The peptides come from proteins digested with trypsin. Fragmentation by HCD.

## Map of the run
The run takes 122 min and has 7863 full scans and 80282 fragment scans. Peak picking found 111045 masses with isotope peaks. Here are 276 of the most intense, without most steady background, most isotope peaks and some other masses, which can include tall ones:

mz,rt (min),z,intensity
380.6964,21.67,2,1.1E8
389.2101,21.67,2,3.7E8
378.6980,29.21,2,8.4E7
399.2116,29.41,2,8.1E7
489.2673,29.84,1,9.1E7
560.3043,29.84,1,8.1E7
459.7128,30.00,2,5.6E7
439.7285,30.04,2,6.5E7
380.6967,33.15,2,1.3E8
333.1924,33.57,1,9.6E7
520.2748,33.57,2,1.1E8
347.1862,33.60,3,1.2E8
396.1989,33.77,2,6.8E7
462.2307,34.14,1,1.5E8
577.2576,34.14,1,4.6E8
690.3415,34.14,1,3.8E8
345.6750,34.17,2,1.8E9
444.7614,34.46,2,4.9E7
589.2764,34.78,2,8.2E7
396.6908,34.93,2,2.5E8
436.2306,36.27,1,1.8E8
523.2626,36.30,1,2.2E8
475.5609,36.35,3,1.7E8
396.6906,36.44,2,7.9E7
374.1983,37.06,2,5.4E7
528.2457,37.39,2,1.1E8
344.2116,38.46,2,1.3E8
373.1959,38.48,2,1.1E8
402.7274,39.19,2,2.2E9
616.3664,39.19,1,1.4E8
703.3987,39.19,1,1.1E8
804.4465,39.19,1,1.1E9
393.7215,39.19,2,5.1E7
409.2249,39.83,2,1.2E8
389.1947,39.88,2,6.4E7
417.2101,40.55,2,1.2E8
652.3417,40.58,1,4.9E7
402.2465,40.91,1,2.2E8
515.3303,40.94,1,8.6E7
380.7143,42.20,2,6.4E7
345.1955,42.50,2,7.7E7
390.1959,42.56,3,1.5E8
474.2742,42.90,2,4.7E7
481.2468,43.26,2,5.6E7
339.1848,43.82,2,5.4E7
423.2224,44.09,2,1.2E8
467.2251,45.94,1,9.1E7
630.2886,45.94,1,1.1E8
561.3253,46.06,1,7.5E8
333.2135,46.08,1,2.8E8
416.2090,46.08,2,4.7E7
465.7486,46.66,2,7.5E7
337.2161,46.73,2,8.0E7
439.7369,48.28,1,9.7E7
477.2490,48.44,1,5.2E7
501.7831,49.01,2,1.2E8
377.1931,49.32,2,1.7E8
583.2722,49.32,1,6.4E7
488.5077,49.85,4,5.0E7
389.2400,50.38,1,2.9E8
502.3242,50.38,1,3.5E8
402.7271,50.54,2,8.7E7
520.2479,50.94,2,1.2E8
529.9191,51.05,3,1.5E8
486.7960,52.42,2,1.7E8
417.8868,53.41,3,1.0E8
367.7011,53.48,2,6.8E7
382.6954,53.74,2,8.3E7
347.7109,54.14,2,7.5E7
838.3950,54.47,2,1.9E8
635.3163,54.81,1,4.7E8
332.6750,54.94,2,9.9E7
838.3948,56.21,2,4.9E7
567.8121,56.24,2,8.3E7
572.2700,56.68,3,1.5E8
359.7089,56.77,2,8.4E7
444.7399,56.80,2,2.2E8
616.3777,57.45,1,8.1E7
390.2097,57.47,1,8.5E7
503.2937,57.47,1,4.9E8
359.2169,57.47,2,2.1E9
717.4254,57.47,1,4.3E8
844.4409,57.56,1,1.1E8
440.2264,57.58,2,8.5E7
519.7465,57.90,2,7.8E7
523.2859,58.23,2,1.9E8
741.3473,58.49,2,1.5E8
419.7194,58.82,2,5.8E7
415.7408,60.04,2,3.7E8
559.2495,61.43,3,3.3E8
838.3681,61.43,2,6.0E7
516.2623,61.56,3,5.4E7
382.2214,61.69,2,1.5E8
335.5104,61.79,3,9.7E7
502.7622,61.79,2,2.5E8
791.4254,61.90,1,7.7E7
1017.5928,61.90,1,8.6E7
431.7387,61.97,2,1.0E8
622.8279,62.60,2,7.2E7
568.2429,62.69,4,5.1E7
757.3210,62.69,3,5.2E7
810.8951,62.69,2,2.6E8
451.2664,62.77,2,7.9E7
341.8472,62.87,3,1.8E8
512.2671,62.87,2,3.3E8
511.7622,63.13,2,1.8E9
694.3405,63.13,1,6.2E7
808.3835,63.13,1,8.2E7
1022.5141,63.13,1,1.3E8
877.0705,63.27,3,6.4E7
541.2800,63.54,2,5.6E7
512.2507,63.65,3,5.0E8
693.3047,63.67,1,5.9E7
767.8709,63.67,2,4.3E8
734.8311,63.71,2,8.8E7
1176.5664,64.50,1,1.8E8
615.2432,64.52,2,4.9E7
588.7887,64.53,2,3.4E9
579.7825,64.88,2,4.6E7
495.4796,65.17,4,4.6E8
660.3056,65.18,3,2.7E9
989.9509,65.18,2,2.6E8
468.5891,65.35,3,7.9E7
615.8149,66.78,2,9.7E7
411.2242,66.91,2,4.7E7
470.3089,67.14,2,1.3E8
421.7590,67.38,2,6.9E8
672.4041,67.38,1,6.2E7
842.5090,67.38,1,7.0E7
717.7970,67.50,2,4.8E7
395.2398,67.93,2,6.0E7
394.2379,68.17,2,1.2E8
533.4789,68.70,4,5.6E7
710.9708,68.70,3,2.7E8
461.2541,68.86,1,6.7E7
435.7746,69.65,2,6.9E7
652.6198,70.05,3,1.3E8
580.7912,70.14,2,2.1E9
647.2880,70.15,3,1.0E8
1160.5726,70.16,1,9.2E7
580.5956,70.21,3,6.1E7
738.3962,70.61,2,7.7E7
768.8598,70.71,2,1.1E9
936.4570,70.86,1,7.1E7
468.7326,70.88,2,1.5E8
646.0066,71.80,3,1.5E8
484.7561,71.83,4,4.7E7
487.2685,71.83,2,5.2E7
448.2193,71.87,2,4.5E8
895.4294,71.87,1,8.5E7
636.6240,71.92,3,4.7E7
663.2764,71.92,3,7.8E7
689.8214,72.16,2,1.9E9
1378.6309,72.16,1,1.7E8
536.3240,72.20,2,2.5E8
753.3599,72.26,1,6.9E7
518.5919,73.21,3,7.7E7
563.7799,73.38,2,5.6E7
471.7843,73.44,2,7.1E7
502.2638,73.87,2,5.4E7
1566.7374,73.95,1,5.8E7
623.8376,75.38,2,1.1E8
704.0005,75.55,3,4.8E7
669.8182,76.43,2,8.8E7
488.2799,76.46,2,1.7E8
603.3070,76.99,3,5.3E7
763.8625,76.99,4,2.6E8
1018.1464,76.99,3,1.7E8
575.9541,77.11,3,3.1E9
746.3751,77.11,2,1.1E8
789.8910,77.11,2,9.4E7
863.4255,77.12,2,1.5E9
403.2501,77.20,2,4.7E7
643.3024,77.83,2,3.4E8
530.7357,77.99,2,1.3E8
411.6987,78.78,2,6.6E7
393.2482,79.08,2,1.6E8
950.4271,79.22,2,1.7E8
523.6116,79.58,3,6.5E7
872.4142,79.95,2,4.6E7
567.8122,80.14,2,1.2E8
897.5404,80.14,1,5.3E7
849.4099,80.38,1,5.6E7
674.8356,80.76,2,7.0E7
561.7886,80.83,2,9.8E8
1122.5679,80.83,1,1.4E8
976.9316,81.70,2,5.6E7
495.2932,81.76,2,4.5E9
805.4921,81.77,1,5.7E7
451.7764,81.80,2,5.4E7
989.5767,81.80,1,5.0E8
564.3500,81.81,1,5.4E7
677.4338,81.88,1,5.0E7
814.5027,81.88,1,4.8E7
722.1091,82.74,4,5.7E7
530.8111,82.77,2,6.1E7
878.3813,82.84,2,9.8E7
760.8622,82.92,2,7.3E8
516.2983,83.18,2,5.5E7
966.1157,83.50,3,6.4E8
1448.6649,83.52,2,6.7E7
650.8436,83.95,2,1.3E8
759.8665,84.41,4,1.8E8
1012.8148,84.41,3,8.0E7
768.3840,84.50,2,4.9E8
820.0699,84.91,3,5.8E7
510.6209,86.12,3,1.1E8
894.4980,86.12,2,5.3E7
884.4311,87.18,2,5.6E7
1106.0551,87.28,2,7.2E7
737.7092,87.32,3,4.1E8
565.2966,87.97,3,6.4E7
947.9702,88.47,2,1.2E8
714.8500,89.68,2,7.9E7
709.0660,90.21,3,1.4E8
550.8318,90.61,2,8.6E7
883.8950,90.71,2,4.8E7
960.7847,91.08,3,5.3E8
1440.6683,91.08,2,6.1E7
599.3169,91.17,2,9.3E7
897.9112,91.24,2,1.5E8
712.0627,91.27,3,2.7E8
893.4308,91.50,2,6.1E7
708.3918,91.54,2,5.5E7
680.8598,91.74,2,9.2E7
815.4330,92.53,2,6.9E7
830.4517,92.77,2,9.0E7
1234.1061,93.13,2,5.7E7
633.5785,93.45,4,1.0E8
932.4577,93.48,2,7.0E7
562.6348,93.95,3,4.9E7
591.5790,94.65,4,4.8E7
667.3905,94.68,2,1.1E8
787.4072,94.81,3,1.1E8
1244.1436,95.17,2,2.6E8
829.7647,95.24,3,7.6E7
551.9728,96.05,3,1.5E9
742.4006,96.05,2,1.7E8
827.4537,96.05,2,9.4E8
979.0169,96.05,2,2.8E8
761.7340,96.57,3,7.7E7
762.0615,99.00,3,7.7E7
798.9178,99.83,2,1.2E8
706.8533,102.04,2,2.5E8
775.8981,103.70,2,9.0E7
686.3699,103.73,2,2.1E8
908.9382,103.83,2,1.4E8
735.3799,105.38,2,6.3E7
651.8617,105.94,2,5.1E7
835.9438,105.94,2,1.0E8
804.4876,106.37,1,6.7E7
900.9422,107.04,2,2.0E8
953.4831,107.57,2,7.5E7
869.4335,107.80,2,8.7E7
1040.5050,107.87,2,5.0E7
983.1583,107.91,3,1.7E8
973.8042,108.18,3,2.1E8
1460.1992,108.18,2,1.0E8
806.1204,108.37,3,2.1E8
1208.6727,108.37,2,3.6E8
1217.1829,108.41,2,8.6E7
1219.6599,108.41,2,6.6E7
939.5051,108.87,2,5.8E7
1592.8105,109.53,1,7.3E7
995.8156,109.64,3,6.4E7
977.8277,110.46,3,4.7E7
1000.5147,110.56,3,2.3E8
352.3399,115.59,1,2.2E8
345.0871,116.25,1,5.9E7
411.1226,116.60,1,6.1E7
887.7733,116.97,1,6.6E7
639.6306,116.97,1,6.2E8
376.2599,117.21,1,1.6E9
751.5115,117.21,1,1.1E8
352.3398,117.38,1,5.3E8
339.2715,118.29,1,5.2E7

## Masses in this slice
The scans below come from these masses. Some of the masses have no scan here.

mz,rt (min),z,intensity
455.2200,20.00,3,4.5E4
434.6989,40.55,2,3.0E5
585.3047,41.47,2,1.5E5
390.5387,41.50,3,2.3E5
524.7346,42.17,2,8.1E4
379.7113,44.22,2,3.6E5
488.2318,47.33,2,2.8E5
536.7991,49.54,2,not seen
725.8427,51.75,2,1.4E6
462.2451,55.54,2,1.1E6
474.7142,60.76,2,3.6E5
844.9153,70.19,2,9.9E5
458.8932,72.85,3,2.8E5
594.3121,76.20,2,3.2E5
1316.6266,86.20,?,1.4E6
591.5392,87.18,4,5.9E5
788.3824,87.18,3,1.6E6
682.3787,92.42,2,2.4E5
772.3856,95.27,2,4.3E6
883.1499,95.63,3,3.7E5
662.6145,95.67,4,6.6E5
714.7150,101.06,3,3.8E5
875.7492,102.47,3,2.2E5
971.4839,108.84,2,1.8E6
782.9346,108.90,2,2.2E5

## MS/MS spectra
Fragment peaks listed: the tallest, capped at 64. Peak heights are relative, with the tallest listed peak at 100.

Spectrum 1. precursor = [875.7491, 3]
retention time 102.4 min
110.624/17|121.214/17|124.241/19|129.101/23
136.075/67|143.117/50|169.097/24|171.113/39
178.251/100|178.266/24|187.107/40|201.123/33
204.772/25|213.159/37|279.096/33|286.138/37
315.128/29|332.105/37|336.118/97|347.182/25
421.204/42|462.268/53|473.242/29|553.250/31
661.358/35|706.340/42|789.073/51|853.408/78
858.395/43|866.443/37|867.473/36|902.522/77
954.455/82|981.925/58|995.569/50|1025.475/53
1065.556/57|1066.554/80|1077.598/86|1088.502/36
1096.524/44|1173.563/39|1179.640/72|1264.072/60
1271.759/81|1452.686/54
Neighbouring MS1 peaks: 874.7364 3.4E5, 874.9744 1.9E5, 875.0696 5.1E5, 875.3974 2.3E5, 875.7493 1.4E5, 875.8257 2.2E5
Proposed peptide: VSEDIEYSHILDQAATFEDSSLR
Posterior probability: 90%
Annotated peaks: 954.455: y8+ | 853.408: y7+ | 136.075: immonium Y | 1452.686: y13+ | 1025.475: y9+ | 462.268: y4+ | 1096.524: y10+ | 706.340: y6+ | 187.107: b2+ | 1173.563: b10+ | 315.128: int. DQA | 169.097: b2-H2O+

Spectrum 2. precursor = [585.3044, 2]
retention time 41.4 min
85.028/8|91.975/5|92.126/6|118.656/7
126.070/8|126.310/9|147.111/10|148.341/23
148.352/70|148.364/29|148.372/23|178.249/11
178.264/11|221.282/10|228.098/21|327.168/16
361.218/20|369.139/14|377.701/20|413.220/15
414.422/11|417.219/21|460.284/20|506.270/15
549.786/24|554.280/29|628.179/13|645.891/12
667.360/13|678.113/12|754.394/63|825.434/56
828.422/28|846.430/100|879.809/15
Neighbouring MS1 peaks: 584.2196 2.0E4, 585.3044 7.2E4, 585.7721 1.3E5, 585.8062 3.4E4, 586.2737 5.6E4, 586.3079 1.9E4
Proposed peptide: ASSVASIHNQR
Posterior probability: 99%
Annotated peaks: 754.394: y6+ | 825.434: y7+ | 554.280: y4+ | 549.786: y10++ | 228.098: b3-H2O+ | 417.219: y3+ | 377.701: y6++ | 327.168: b4-H2O+ | 413.220: y7++ | 506.270: y9++ | 667.360: y5+

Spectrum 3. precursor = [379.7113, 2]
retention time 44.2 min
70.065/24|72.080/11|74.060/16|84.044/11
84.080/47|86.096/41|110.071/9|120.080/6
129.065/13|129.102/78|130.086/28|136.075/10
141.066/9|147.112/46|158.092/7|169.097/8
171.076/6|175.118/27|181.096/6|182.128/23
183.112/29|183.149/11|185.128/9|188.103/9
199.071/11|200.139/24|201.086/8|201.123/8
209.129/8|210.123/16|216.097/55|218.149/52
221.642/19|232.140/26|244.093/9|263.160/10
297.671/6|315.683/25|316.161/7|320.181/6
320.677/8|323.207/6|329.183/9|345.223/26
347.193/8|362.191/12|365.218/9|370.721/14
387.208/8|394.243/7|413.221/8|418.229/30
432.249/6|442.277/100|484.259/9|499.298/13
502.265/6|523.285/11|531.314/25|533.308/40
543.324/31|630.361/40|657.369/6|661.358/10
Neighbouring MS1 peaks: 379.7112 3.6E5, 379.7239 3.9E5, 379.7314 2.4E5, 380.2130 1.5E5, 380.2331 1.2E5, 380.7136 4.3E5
Proposed peptide: TNTPIGR
Posterior probability: 99%
Annotated peaks: 442.277: y4+ | 216.097: b2+ | 86.096: immonium L/I | 543.324: y5+ | 175.118: y1+ | 232.140: y2+ | 345.223: y3+ | 70.065: immonium P | 221.642: y4++ | 74.060: a1+ | 199.071: b2-NH3+ | 263.160: y5-H2O++ | 188.103: a2+ | 329.183: y6++ | 320.677: y6-NH3++ | 158.092: y1-NH3+ | 657.369: y6+ | 320.181: y6-H2O++

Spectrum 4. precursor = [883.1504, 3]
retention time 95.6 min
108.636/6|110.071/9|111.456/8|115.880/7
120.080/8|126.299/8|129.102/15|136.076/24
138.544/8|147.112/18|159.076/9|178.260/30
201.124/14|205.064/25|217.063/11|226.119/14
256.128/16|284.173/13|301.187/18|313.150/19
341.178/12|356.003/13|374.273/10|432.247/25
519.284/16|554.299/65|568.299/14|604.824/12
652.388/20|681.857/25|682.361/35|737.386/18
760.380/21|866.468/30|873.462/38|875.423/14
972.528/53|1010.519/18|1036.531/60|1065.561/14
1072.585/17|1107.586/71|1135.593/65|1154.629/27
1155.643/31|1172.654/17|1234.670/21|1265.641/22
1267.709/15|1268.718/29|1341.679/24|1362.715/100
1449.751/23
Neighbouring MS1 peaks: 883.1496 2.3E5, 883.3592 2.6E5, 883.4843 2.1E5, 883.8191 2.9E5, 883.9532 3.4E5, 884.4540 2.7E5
Proposed peptide: LYQFHAIVVTLPGTPQTEHLINR
Posterior probability: 90%
Annotated peaks: 1362.715: y12+ | 1107.586: y9+ | 554.299: y9++ | 972.528: b8+ | 873.462: b7+ | 682.361: y12++ 13C | 1155.643: b10-H2O+ 13C | 1268.718: b11-NH3+ | 1154.629: b10-H2O+ | 681.857: y12++ | 136.076: immonium Y | 1265.641: y11+ | 760.380: b6+ | 652.388: y5+ | 1010.519: y8+ | 1172.654: b10+ | 256.128: int. PGT | 1267.709: b11-H2O+ | 226.119: int. PQ | 201.124: int. VT | 604.824: y10++ | 159.076: int. GT | 110.071: immonium H | 120.080: immonium F

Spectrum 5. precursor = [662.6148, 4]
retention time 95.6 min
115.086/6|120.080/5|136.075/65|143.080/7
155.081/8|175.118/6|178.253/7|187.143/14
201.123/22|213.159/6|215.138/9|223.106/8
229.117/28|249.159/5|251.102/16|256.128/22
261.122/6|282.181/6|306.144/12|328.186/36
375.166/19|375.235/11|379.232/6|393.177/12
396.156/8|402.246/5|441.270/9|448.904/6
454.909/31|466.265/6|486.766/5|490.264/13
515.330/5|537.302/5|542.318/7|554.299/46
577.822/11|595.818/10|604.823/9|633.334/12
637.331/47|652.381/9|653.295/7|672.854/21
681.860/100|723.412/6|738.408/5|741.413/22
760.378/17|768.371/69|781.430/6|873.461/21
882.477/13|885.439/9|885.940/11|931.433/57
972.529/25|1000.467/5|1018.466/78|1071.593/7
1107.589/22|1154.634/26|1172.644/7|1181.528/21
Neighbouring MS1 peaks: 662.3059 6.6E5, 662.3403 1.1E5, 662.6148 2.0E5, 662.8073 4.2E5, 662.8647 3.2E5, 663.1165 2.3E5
The same neutral mass as scan 4, in a different charge state and at about the same time. Recurring here: that scan's b6+, b7+, b8+, b10+, y9+, y9++, y10++ and y12++.
Proposed peptide: LYQFHAIVVTLPGTPQTEHLINR
Posterior probability: 99%
Annotated peaks: 681.860: y12++ | 136.075: immonium Y | 554.299: y9++ | 454.909: y12+++ | 1154.634: b10-H2O+ | 972.529: b8+ | 256.128: int. PGT | 201.123: int. VT | 1107.589: y9+ | 873.461: b7+ | 672.854: y12-H2O++ | 760.378: b6+ | 187.143: int. TL-CO | 882.477: y7+ | 633.334: y11++ | 577.822: b10-H2O++ | 595.818: y10-H2O++ | 604.823: y10++ | 215.138: int. TL | 155.081: int. PG | 1071.593: b9+ | 1172.644: b10+ | 175.118: y1+ | 213.159: int. IV | 781.430: y6+ | 120.080: immonium F | 402.246: y3+ | 738.408: y13++ | 486.766: b8++ | 249.159: a2+ | 515.330: y4+

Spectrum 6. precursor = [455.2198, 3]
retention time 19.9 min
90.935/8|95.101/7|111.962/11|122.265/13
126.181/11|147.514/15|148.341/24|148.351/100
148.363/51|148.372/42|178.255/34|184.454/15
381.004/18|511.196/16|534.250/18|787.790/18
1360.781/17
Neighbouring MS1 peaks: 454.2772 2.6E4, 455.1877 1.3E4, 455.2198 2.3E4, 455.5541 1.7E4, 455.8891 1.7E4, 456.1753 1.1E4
Proposed peptide: KKQESDNDANSK
Posterior probability: 60%
Annotated peaks: 534.250: y5+

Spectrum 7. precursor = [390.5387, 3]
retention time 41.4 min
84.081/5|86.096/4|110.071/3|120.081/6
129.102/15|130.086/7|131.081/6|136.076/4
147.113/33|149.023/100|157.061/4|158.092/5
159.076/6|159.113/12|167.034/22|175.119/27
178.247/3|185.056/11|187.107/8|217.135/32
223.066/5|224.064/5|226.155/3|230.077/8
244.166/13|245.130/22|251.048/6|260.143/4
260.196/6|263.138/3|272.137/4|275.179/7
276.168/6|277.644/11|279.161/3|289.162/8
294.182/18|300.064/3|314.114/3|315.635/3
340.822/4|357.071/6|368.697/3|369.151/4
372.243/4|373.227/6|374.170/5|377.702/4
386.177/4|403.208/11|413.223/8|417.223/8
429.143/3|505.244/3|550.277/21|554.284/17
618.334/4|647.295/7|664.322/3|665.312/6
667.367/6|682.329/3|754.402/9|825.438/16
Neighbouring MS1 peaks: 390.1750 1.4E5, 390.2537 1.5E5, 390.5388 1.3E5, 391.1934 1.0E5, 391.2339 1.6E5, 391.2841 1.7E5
Same neutral mass as scan 2, at another charge and at about the same time. Shared peaks include that scan's y3+, y4+, y5+, y6+, y6++, y7+ and y7++.
Proposed peptide: ASSVASIHNQR
Posterior probability: 98%
Annotated peaks: 175.119: y1+ | 554.284: y4+ | 825.438: y7+ | 277.644: y4++ | 754.402: y6+ | 417.223: y3+ | 413.223: y7++ | 131.081: a2+ | 159.076: b2+ | 667.367: y5+ | 158.092: y1-NH3+ | 86.096: immonium L/I | 377.702: y6++ | 110.071: immonium H | 368.697: y6-H2O++

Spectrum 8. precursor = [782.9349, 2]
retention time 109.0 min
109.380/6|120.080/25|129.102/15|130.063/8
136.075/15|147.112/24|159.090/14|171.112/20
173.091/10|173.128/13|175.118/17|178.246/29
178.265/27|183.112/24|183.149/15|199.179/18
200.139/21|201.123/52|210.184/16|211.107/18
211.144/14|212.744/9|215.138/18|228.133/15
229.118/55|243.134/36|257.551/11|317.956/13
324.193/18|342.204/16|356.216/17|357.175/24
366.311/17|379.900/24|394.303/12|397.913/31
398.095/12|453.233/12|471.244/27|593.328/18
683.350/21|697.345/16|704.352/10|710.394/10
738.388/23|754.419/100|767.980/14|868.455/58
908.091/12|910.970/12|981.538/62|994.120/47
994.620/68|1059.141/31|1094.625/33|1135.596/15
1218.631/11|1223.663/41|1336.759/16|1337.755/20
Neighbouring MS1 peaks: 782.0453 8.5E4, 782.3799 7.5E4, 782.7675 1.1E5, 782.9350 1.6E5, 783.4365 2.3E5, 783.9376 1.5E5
Proposed peptide: EVIEILFQEGFLK
Posterior probability: 99%
Annotated peaks: 981.538: y8+ | 868.455: y7+ | 229.118: b2+ | 201.123: a2+ | 1223.663: y10+ | 1094.625: y9+ | 471.244: b4+ | 120.080: immonium F | 147.112: y1+ | 1337.755: y11+ 13C | 211.107: b2-H2O+ | 324.193: b3-H2O+ | 593.328: y5+ | 356.216: int. IEI | 342.204: b3+ | 1336.759: y11+ | 129.102: y1-H2O+ | 453.233: b4-H2O+

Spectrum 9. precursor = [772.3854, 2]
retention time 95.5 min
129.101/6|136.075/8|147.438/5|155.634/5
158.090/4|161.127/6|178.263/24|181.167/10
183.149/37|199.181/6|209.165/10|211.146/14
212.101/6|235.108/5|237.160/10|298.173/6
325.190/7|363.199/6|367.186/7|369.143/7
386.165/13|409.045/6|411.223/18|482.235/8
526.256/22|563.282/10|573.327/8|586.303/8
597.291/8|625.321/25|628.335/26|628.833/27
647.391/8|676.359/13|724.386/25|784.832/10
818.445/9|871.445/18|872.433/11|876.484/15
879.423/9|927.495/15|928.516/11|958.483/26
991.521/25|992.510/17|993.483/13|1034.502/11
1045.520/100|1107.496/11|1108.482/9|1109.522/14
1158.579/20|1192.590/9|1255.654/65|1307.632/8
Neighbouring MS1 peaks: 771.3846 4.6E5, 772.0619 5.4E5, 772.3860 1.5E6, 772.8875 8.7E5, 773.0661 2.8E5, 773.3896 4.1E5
Proposed peptide: SSNPISSFVVDTYK
Posterior probability: 99%
Annotated peaks: 1045.520: y9+ | 1255.654: y11+ | 628.833: y11++ 13C | 958.483: y8+ | 628.335: y11++ | 625.321: y5+ | 724.386: y6+ | 526.256: y4+ | 411.223: y3+ | 871.445: y7+ | 386.165: b4+ | 136.075: immonium Y | 369.143: b4-NH3+ | 129.101: y1-H2O+ | 212.101: int. NP | 298.173: int. PIS | 235.108: int. SF

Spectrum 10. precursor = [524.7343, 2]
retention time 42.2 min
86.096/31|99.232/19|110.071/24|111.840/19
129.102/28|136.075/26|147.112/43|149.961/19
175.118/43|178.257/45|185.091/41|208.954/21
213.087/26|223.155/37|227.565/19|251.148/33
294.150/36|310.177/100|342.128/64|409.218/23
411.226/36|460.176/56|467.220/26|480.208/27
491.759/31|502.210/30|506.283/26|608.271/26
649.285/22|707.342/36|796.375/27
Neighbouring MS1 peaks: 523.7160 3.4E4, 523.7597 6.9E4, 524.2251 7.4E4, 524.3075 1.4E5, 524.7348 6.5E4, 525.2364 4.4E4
Proposed peptide: DPEVQADM(+15.99)K
Posterior probability: 99%
Annotated peaks: 342.128: b3+ | 147.112: y1+ | 185.091: a2+ | 294.150: y2+ | 707.342: y6+ | 129.102: y1-H2O+ | 480.208: y4+ | 213.087: b2+ | 467.220: y8++ | 608.271: y5+

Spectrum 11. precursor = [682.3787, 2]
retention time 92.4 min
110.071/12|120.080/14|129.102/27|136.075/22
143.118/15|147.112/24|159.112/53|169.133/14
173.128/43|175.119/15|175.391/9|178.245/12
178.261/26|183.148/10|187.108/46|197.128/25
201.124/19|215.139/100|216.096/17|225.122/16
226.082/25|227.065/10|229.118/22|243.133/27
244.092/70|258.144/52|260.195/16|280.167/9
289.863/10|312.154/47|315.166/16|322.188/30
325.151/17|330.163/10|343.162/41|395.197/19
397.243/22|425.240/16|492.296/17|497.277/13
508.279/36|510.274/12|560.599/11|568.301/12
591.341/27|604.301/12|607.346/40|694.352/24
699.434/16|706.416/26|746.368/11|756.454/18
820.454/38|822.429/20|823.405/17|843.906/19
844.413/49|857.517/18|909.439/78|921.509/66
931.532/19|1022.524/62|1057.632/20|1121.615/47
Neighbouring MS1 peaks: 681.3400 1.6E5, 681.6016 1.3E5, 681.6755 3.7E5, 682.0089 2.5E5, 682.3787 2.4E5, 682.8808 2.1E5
Proposed peptide: EISLTNVVLM(+15.99)TK
Posterior probability: 99%
Annotated peaks: 215.139: a2+ | 921.509: y8+ | 312.154: b3-H2O+ | 1121.615: y10+ | 607.346: y5+ | 820.454: y7+ | 508.279: y4+ | 129.102: y1-H2O+ | 243.133: b2+ | 706.416: y6+ | 147.112: y1+ | 395.197: y3+ | 756.454: y7-CH4SO+ | 425.240: b4-H2O+ | 225.122: b2-H2O+ | 315.166: int. TNV | 330.163: b3+

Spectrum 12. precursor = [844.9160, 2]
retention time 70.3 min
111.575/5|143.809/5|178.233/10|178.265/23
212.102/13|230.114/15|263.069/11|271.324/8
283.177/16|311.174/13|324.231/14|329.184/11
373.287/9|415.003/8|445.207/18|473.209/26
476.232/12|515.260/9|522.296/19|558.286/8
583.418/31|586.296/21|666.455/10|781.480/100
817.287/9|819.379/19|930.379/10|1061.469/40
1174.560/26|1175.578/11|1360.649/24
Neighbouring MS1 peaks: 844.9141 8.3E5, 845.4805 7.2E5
Proposed peptide: AGTVWINQTNQEEAK
Posterior probability: 90%
Annotated peaks: 1061.469: y9+ | 1174.560: y10+ | 1360.649: y11+ | 819.379: y7+ | 230.114: b3+ | 311.174: b4-H2O+ | 212.102: b3-H2O+ | 476.232: y4+ | 329.184: b4+ | 515.260: b5+

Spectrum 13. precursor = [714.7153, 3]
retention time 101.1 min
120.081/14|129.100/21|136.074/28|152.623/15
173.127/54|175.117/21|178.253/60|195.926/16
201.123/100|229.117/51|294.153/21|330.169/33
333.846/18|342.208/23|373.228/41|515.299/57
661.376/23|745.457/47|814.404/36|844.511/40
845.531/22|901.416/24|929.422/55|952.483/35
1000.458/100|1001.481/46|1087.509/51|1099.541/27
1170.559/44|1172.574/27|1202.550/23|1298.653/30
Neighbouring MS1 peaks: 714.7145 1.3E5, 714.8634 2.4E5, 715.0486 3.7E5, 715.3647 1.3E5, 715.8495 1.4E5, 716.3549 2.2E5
Proposed peptide: HRPIALGVQGLADTYMMLR
Posterior probability: 90%
Annotated peaks: 1000.458: y8+ | 515.299: b10++ | 929.422: y7+ | 745.457: b7+ | 1170.559: y10+ | 373.228: b7++ | 844.511: b8+ | 814.404: y6+ | 136.074: immonium Y | 175.117: y1+

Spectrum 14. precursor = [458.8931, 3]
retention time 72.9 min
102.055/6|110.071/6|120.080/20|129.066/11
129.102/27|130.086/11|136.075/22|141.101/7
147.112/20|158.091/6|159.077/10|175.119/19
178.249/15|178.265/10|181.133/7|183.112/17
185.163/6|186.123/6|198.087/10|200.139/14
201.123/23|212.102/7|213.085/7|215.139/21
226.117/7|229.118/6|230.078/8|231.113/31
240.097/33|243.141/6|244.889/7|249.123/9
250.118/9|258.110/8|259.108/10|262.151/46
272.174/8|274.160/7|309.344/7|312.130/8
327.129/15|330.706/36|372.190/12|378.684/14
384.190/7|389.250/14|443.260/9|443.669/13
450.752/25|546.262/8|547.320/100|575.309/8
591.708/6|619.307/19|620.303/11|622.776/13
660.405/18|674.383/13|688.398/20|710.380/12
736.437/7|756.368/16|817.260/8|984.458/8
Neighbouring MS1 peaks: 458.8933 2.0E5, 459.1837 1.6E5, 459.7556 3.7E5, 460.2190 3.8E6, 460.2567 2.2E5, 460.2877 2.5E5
Proposed peptide: LNYDLHEIDSR
Posterior probability: 99%
Annotated peaks: 262.151: y2+ | 136.075: immonium Y | 175.119: y1+ | 619.307: b5+ | 756.368: b6+ | 200.139: a2+ | 378.684: b6++ | 622.776: y10-NH3++ | 984.458: y8+ | 102.055: immonium E | 158.091: y1-NH3+ | 110.071: immonium H

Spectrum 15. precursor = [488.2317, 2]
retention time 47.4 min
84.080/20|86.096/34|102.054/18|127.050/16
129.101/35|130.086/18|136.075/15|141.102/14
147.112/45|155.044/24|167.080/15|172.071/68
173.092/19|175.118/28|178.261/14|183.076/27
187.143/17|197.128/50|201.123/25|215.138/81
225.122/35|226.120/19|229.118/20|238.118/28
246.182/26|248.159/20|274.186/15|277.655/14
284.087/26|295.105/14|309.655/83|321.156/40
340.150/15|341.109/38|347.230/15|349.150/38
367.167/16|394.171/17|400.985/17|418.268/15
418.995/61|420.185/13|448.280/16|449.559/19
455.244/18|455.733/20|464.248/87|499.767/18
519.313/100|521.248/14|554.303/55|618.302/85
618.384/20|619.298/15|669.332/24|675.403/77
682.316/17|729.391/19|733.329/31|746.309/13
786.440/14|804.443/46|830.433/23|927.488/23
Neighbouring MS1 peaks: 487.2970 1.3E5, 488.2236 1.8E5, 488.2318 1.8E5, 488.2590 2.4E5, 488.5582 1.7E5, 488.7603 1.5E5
Proposed peptide: EIDPQM(+15.99)AR
Posterior probability: 98%
Annotated peaks: 618.302: y5+ | 309.655: y5++ | 215.138: a2+ | 554.303: y5-CH4SO+ | 225.122: b2-H2O+ | 86.096: immonium L/I | 733.329: y6+ | 175.118: y1+ | 669.332: y6-CH4SO+ | 102.054: a1+ | 367.167: y6++ | 340.150: b3-H2O+ | 277.655: y5-CH4SO++ | 521.248: y4+

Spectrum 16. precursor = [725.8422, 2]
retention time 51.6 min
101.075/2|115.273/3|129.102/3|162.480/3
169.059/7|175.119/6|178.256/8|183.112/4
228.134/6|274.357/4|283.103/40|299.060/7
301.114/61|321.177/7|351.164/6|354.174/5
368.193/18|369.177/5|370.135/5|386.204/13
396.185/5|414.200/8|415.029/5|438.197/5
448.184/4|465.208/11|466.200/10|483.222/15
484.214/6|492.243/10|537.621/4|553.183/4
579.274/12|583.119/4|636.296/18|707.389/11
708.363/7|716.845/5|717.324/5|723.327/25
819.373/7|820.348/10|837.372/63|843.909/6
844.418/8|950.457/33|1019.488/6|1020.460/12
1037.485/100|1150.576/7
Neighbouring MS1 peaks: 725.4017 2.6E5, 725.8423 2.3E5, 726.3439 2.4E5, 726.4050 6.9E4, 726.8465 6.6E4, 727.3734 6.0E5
Proposed peptide: EGNISINSGSGNSSK
Posterior probability: 99%
Annotated peaks: 1037.485: y11+ | 837.372: y9+ | 301.114: b3+ | 283.103: b3-H2O+ | 950.457: y10+ | 723.327: y8+ | 636.296: y7+ | 483.222: b5-H2O+ | 386.204: a4+ | 579.274: y6+ | 1020.460: y11-NH3+ | 820.348: y9-NH3+ | 492.243: y5+ | 414.200: b4+ | 321.177: y3+ | 1150.576: y12+ | 169.059: b2-H2O+ | 228.134: int. NI | 1019.488: y11-H2O+ | 716.845: prec-H2O++ | 717.324: prec-NH3++ | 396.185: b4-H2O+ | 129.102: y1-H2O+

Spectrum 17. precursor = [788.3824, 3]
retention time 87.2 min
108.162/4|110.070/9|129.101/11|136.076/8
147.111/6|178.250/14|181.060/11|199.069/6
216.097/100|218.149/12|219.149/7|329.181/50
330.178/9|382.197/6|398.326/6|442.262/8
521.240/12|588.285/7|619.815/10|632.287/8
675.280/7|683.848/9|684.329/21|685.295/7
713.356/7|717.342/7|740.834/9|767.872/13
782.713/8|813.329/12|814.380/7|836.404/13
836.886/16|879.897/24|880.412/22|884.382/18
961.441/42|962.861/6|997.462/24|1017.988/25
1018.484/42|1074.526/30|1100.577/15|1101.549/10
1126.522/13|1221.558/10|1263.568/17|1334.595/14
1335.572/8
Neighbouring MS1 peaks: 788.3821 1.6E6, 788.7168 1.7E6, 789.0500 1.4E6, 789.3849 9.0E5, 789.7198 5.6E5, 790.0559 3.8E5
Proposed peptide: SQLLYSHSLAHELAEYC[+71.0371]EAK
Posterior probability: 90%
Annotated peaks: 216.097: b2+ | 329.181: b3+ | 1018.484: y17++ 13C | 961.441: y16++ | 1074.526: y18++ | 1017.988: y17++ | 997.462: y8+ | 879.897: y15++ | 884.382: y7+ | 1263.568: y10+ | 1100.577: b10+ | 1334.595: y11+ | 1126.522: y9+ | 767.872: y13++ | 836.404: y14++ | 218.149: y2+ | 813.329: y6+ | 521.240: y4+ | 129.101: y1-H2O+ | 110.070: immonium H | 683.848: b12++ | 136.076: immonium Y | 632.287: y10++ | 782.713: prec-NH3+++ | 442.262: b4+ | 199.069: b2-NH3+ | 147.111: y1+

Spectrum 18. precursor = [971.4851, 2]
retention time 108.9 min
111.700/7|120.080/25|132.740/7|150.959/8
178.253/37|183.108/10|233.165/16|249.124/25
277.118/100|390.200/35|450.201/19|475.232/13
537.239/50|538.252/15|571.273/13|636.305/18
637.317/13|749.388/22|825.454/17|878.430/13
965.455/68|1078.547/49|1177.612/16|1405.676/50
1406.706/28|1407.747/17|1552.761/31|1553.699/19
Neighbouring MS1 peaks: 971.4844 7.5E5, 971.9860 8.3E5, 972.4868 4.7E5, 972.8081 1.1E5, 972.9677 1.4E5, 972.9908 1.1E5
Proposed peptide: FELFGGNVISELVSC[+71.0371]EK
Posterior probability: 90%
Annotated peaks: 277.118: b2+ | 965.455: y8+ | 1405.676: y13+ | 537.239: y4+ | 1078.547: y9+ | 390.200: b3+ | 1552.761: y14+ | 249.124: a2+ | 120.080: immonium F | 749.388: y6+ | 450.201: y3+ | 636.305: y5+ | 1177.612: y10+ | 878.430: y7+ | 637.317: y11-H2O++

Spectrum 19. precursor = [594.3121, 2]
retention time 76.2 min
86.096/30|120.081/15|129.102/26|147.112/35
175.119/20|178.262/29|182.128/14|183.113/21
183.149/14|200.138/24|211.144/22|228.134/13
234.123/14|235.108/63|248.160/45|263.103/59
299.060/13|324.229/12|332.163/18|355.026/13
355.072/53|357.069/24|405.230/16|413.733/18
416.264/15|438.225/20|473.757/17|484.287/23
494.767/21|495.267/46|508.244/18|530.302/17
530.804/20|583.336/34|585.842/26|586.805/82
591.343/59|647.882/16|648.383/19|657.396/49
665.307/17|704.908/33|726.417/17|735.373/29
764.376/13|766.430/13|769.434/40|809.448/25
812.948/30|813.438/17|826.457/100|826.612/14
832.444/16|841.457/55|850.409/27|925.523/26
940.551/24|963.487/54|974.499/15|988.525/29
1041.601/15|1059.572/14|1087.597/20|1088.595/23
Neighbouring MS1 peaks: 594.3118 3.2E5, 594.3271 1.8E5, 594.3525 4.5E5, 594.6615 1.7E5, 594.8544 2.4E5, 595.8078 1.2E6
Proposed peptide: DFVGSVTLGHR
Posterior probability: 99%
Annotated peaks: 826.457: y8+ | 235.108: a2+ | 263.103: b2+ | 769.434: y7+ | 583.336: y5+ | 86.096: immonium L/I | 925.523: y9+ | 175.119: y1+ | 413.733: y8++ | 120.081: immonium F
Another precursor seems to contribute: RVLDELTLTK, 2+, precursor 594.35. Ions: 147.112: y1+ | 248.160: y2+ | 484.287: b4+ | 726.417: b6+ | 940.551: b8+ | 1041.601: b9+

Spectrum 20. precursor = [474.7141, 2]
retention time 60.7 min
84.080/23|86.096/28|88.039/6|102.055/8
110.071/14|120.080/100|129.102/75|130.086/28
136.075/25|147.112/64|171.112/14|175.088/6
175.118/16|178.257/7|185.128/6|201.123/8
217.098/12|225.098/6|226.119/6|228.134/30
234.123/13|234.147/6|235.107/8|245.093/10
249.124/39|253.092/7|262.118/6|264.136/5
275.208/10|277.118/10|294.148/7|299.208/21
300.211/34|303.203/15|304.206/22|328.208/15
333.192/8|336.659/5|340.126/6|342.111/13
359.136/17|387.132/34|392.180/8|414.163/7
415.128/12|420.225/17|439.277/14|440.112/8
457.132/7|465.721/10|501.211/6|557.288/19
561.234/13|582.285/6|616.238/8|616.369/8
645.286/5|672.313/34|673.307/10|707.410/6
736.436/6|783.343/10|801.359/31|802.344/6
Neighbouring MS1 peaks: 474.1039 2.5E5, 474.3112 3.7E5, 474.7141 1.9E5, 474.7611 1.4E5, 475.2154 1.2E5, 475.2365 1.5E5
Proposed peptide: FEDHSWK
Posterior probability: 99%
Annotated peaks: 120.080: immonium F | 129.102: y1-H2O+ | 147.112: y1+ | 249.124: a2+ | 672.313: y5+ | 801.359: y6+ | 130.086: y1-NH3+ | 84.080: immonium K-NH3 | 557.288: y4+ | 420.225: y3+ | 110.071: immonium H | 783.343: y6-H2O+ | 277.118: b2+ | 333.192: y2+ | 616.238: b5+ | 102.055: immonium E | 392.180: y6-H2O++ | 340.126: int. DHS | 88.039: immonium D | 336.659: y5++

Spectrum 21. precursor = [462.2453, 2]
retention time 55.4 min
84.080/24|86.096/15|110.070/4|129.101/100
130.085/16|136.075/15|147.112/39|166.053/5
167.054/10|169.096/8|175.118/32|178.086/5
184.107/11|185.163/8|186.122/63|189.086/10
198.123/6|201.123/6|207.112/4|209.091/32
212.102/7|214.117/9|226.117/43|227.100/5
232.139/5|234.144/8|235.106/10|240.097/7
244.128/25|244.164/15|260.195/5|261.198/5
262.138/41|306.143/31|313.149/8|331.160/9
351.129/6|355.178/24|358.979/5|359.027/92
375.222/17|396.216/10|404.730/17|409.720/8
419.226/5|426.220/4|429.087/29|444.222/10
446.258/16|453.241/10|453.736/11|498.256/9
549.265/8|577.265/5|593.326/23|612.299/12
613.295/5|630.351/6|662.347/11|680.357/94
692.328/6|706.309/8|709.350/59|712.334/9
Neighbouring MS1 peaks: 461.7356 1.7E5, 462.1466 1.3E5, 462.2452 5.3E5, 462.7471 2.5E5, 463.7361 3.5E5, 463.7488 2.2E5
Proposed peptide: DKSFAIDK
Posterior probability: 99%
Annotated peaks: 129.101: y1-H2O+ | 680.357: y6+ | 226.117: b2-H2O+ | 262.138: y2+ | 147.112: y1+ | 306.143: int. SFA | 244.128: b2+ | 84.080: immonium K-NH3 | 593.326: y5+ | 404.730: y7++ | 375.222: y3+ | 446.258: y4+ | 130.085: y1-NH3+ | 86.096: immonium L/I | 662.347: b6+ | 396.216: y7-NH3++ | 453.241: prec-H2O++ | 331.160: b3+ | 313.149: b3-H2O+ | 549.265: b5+ | 227.100: b2-NH3+ | 419.226: int. SFAI

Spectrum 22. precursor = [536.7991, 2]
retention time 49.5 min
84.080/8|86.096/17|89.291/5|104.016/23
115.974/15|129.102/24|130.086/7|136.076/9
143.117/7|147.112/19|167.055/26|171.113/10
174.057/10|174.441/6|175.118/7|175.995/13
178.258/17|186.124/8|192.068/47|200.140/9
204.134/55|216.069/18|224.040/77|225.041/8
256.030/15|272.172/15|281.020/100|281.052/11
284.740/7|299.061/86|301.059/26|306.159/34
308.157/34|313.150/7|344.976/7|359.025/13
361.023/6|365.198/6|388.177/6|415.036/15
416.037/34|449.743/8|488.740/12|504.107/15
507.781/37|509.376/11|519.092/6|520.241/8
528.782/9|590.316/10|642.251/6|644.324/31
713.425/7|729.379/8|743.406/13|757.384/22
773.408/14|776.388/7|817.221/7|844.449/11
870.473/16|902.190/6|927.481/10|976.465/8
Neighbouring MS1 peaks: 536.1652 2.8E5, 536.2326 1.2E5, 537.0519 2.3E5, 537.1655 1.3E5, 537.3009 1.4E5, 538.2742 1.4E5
Proposed peptide: none found

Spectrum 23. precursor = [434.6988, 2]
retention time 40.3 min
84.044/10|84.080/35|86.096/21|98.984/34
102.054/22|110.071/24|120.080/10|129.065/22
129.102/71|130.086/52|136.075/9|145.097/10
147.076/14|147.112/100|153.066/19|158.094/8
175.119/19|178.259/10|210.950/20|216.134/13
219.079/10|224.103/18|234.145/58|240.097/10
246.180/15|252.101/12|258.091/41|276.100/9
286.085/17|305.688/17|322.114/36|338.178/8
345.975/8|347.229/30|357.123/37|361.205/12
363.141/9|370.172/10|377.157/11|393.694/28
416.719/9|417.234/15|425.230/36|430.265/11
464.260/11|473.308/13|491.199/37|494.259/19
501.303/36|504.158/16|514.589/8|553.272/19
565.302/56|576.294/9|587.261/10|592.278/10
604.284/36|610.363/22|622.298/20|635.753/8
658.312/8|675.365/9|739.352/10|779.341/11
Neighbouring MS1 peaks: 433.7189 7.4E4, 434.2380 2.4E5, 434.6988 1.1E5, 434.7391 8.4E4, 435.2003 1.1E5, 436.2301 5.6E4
Proposed peptide: EC[+71.0371]AM[+15.9949]ISK
Posterior probability: 90%
Annotated peaks: 147.112: y1+ | 129.102: y1-H2O+ | 234.145: y2+ | 565.302: y5+ | 130.086: y1-NH3+ | 357.123: b3-H2O+ | 501.303: y5-CH4SO+ | 84.080: immonium K-NH3 | 347.229: y3+ | 102.054: a1+ | 86.096: immonium L/I | 494.259: y4+ | 286.085: b2-H2O+ | 504.158: b4-H2O+ | 216.134: y2-H2O+ | 430.265: y4-CH4SO+ | 370.172: y6++ | 84.044: immonium E-H2O | 739.352: y6+ | 276.100: a2+ | 338.178: y6-CH4SO++

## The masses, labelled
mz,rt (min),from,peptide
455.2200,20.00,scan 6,KKQESDNDANSK (uncertain)
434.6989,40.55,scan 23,EC[+71.0371]AM[+15.9949]ISK
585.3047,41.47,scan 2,ASSVASIHNQR
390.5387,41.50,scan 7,ASSVASIHNQR
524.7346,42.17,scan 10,DPEVQADM(+15.99)K
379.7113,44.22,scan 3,TNTPIGR
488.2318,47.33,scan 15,EIDPQM(+15.99)AR
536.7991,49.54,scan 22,unknown
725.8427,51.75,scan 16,EGNISINSGSGNSSK
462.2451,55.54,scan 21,DKSFAIDK
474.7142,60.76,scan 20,FEDHSWK
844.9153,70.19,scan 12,AGTVWINQTNQEEAK
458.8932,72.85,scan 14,LNYDLHEIDSR
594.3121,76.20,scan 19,DFVGSVTLGHR
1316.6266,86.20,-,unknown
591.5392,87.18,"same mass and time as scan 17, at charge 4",SQLLYSHSLAHELAEYC[+71.0371]EAK
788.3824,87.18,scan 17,SQLLYSHSLAHELAEYC[+71.0371]EAK
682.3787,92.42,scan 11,EISLTNVVLM(+15.99)TK
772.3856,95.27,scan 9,SSNPISSFVVDTYK
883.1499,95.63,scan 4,LYQFHAIVVTLPGTPQTEHLINR
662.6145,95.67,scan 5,LYQFHAIVVTLPGTPQTEHLINR
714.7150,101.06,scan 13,HRPIALGVQGLADTYMMLR
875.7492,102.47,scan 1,VSEDIEYSHILDQAATFEDSSLR
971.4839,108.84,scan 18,FELFGGNVISELVSC[+71.0371]EK
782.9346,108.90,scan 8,EVIEILFQEGFLK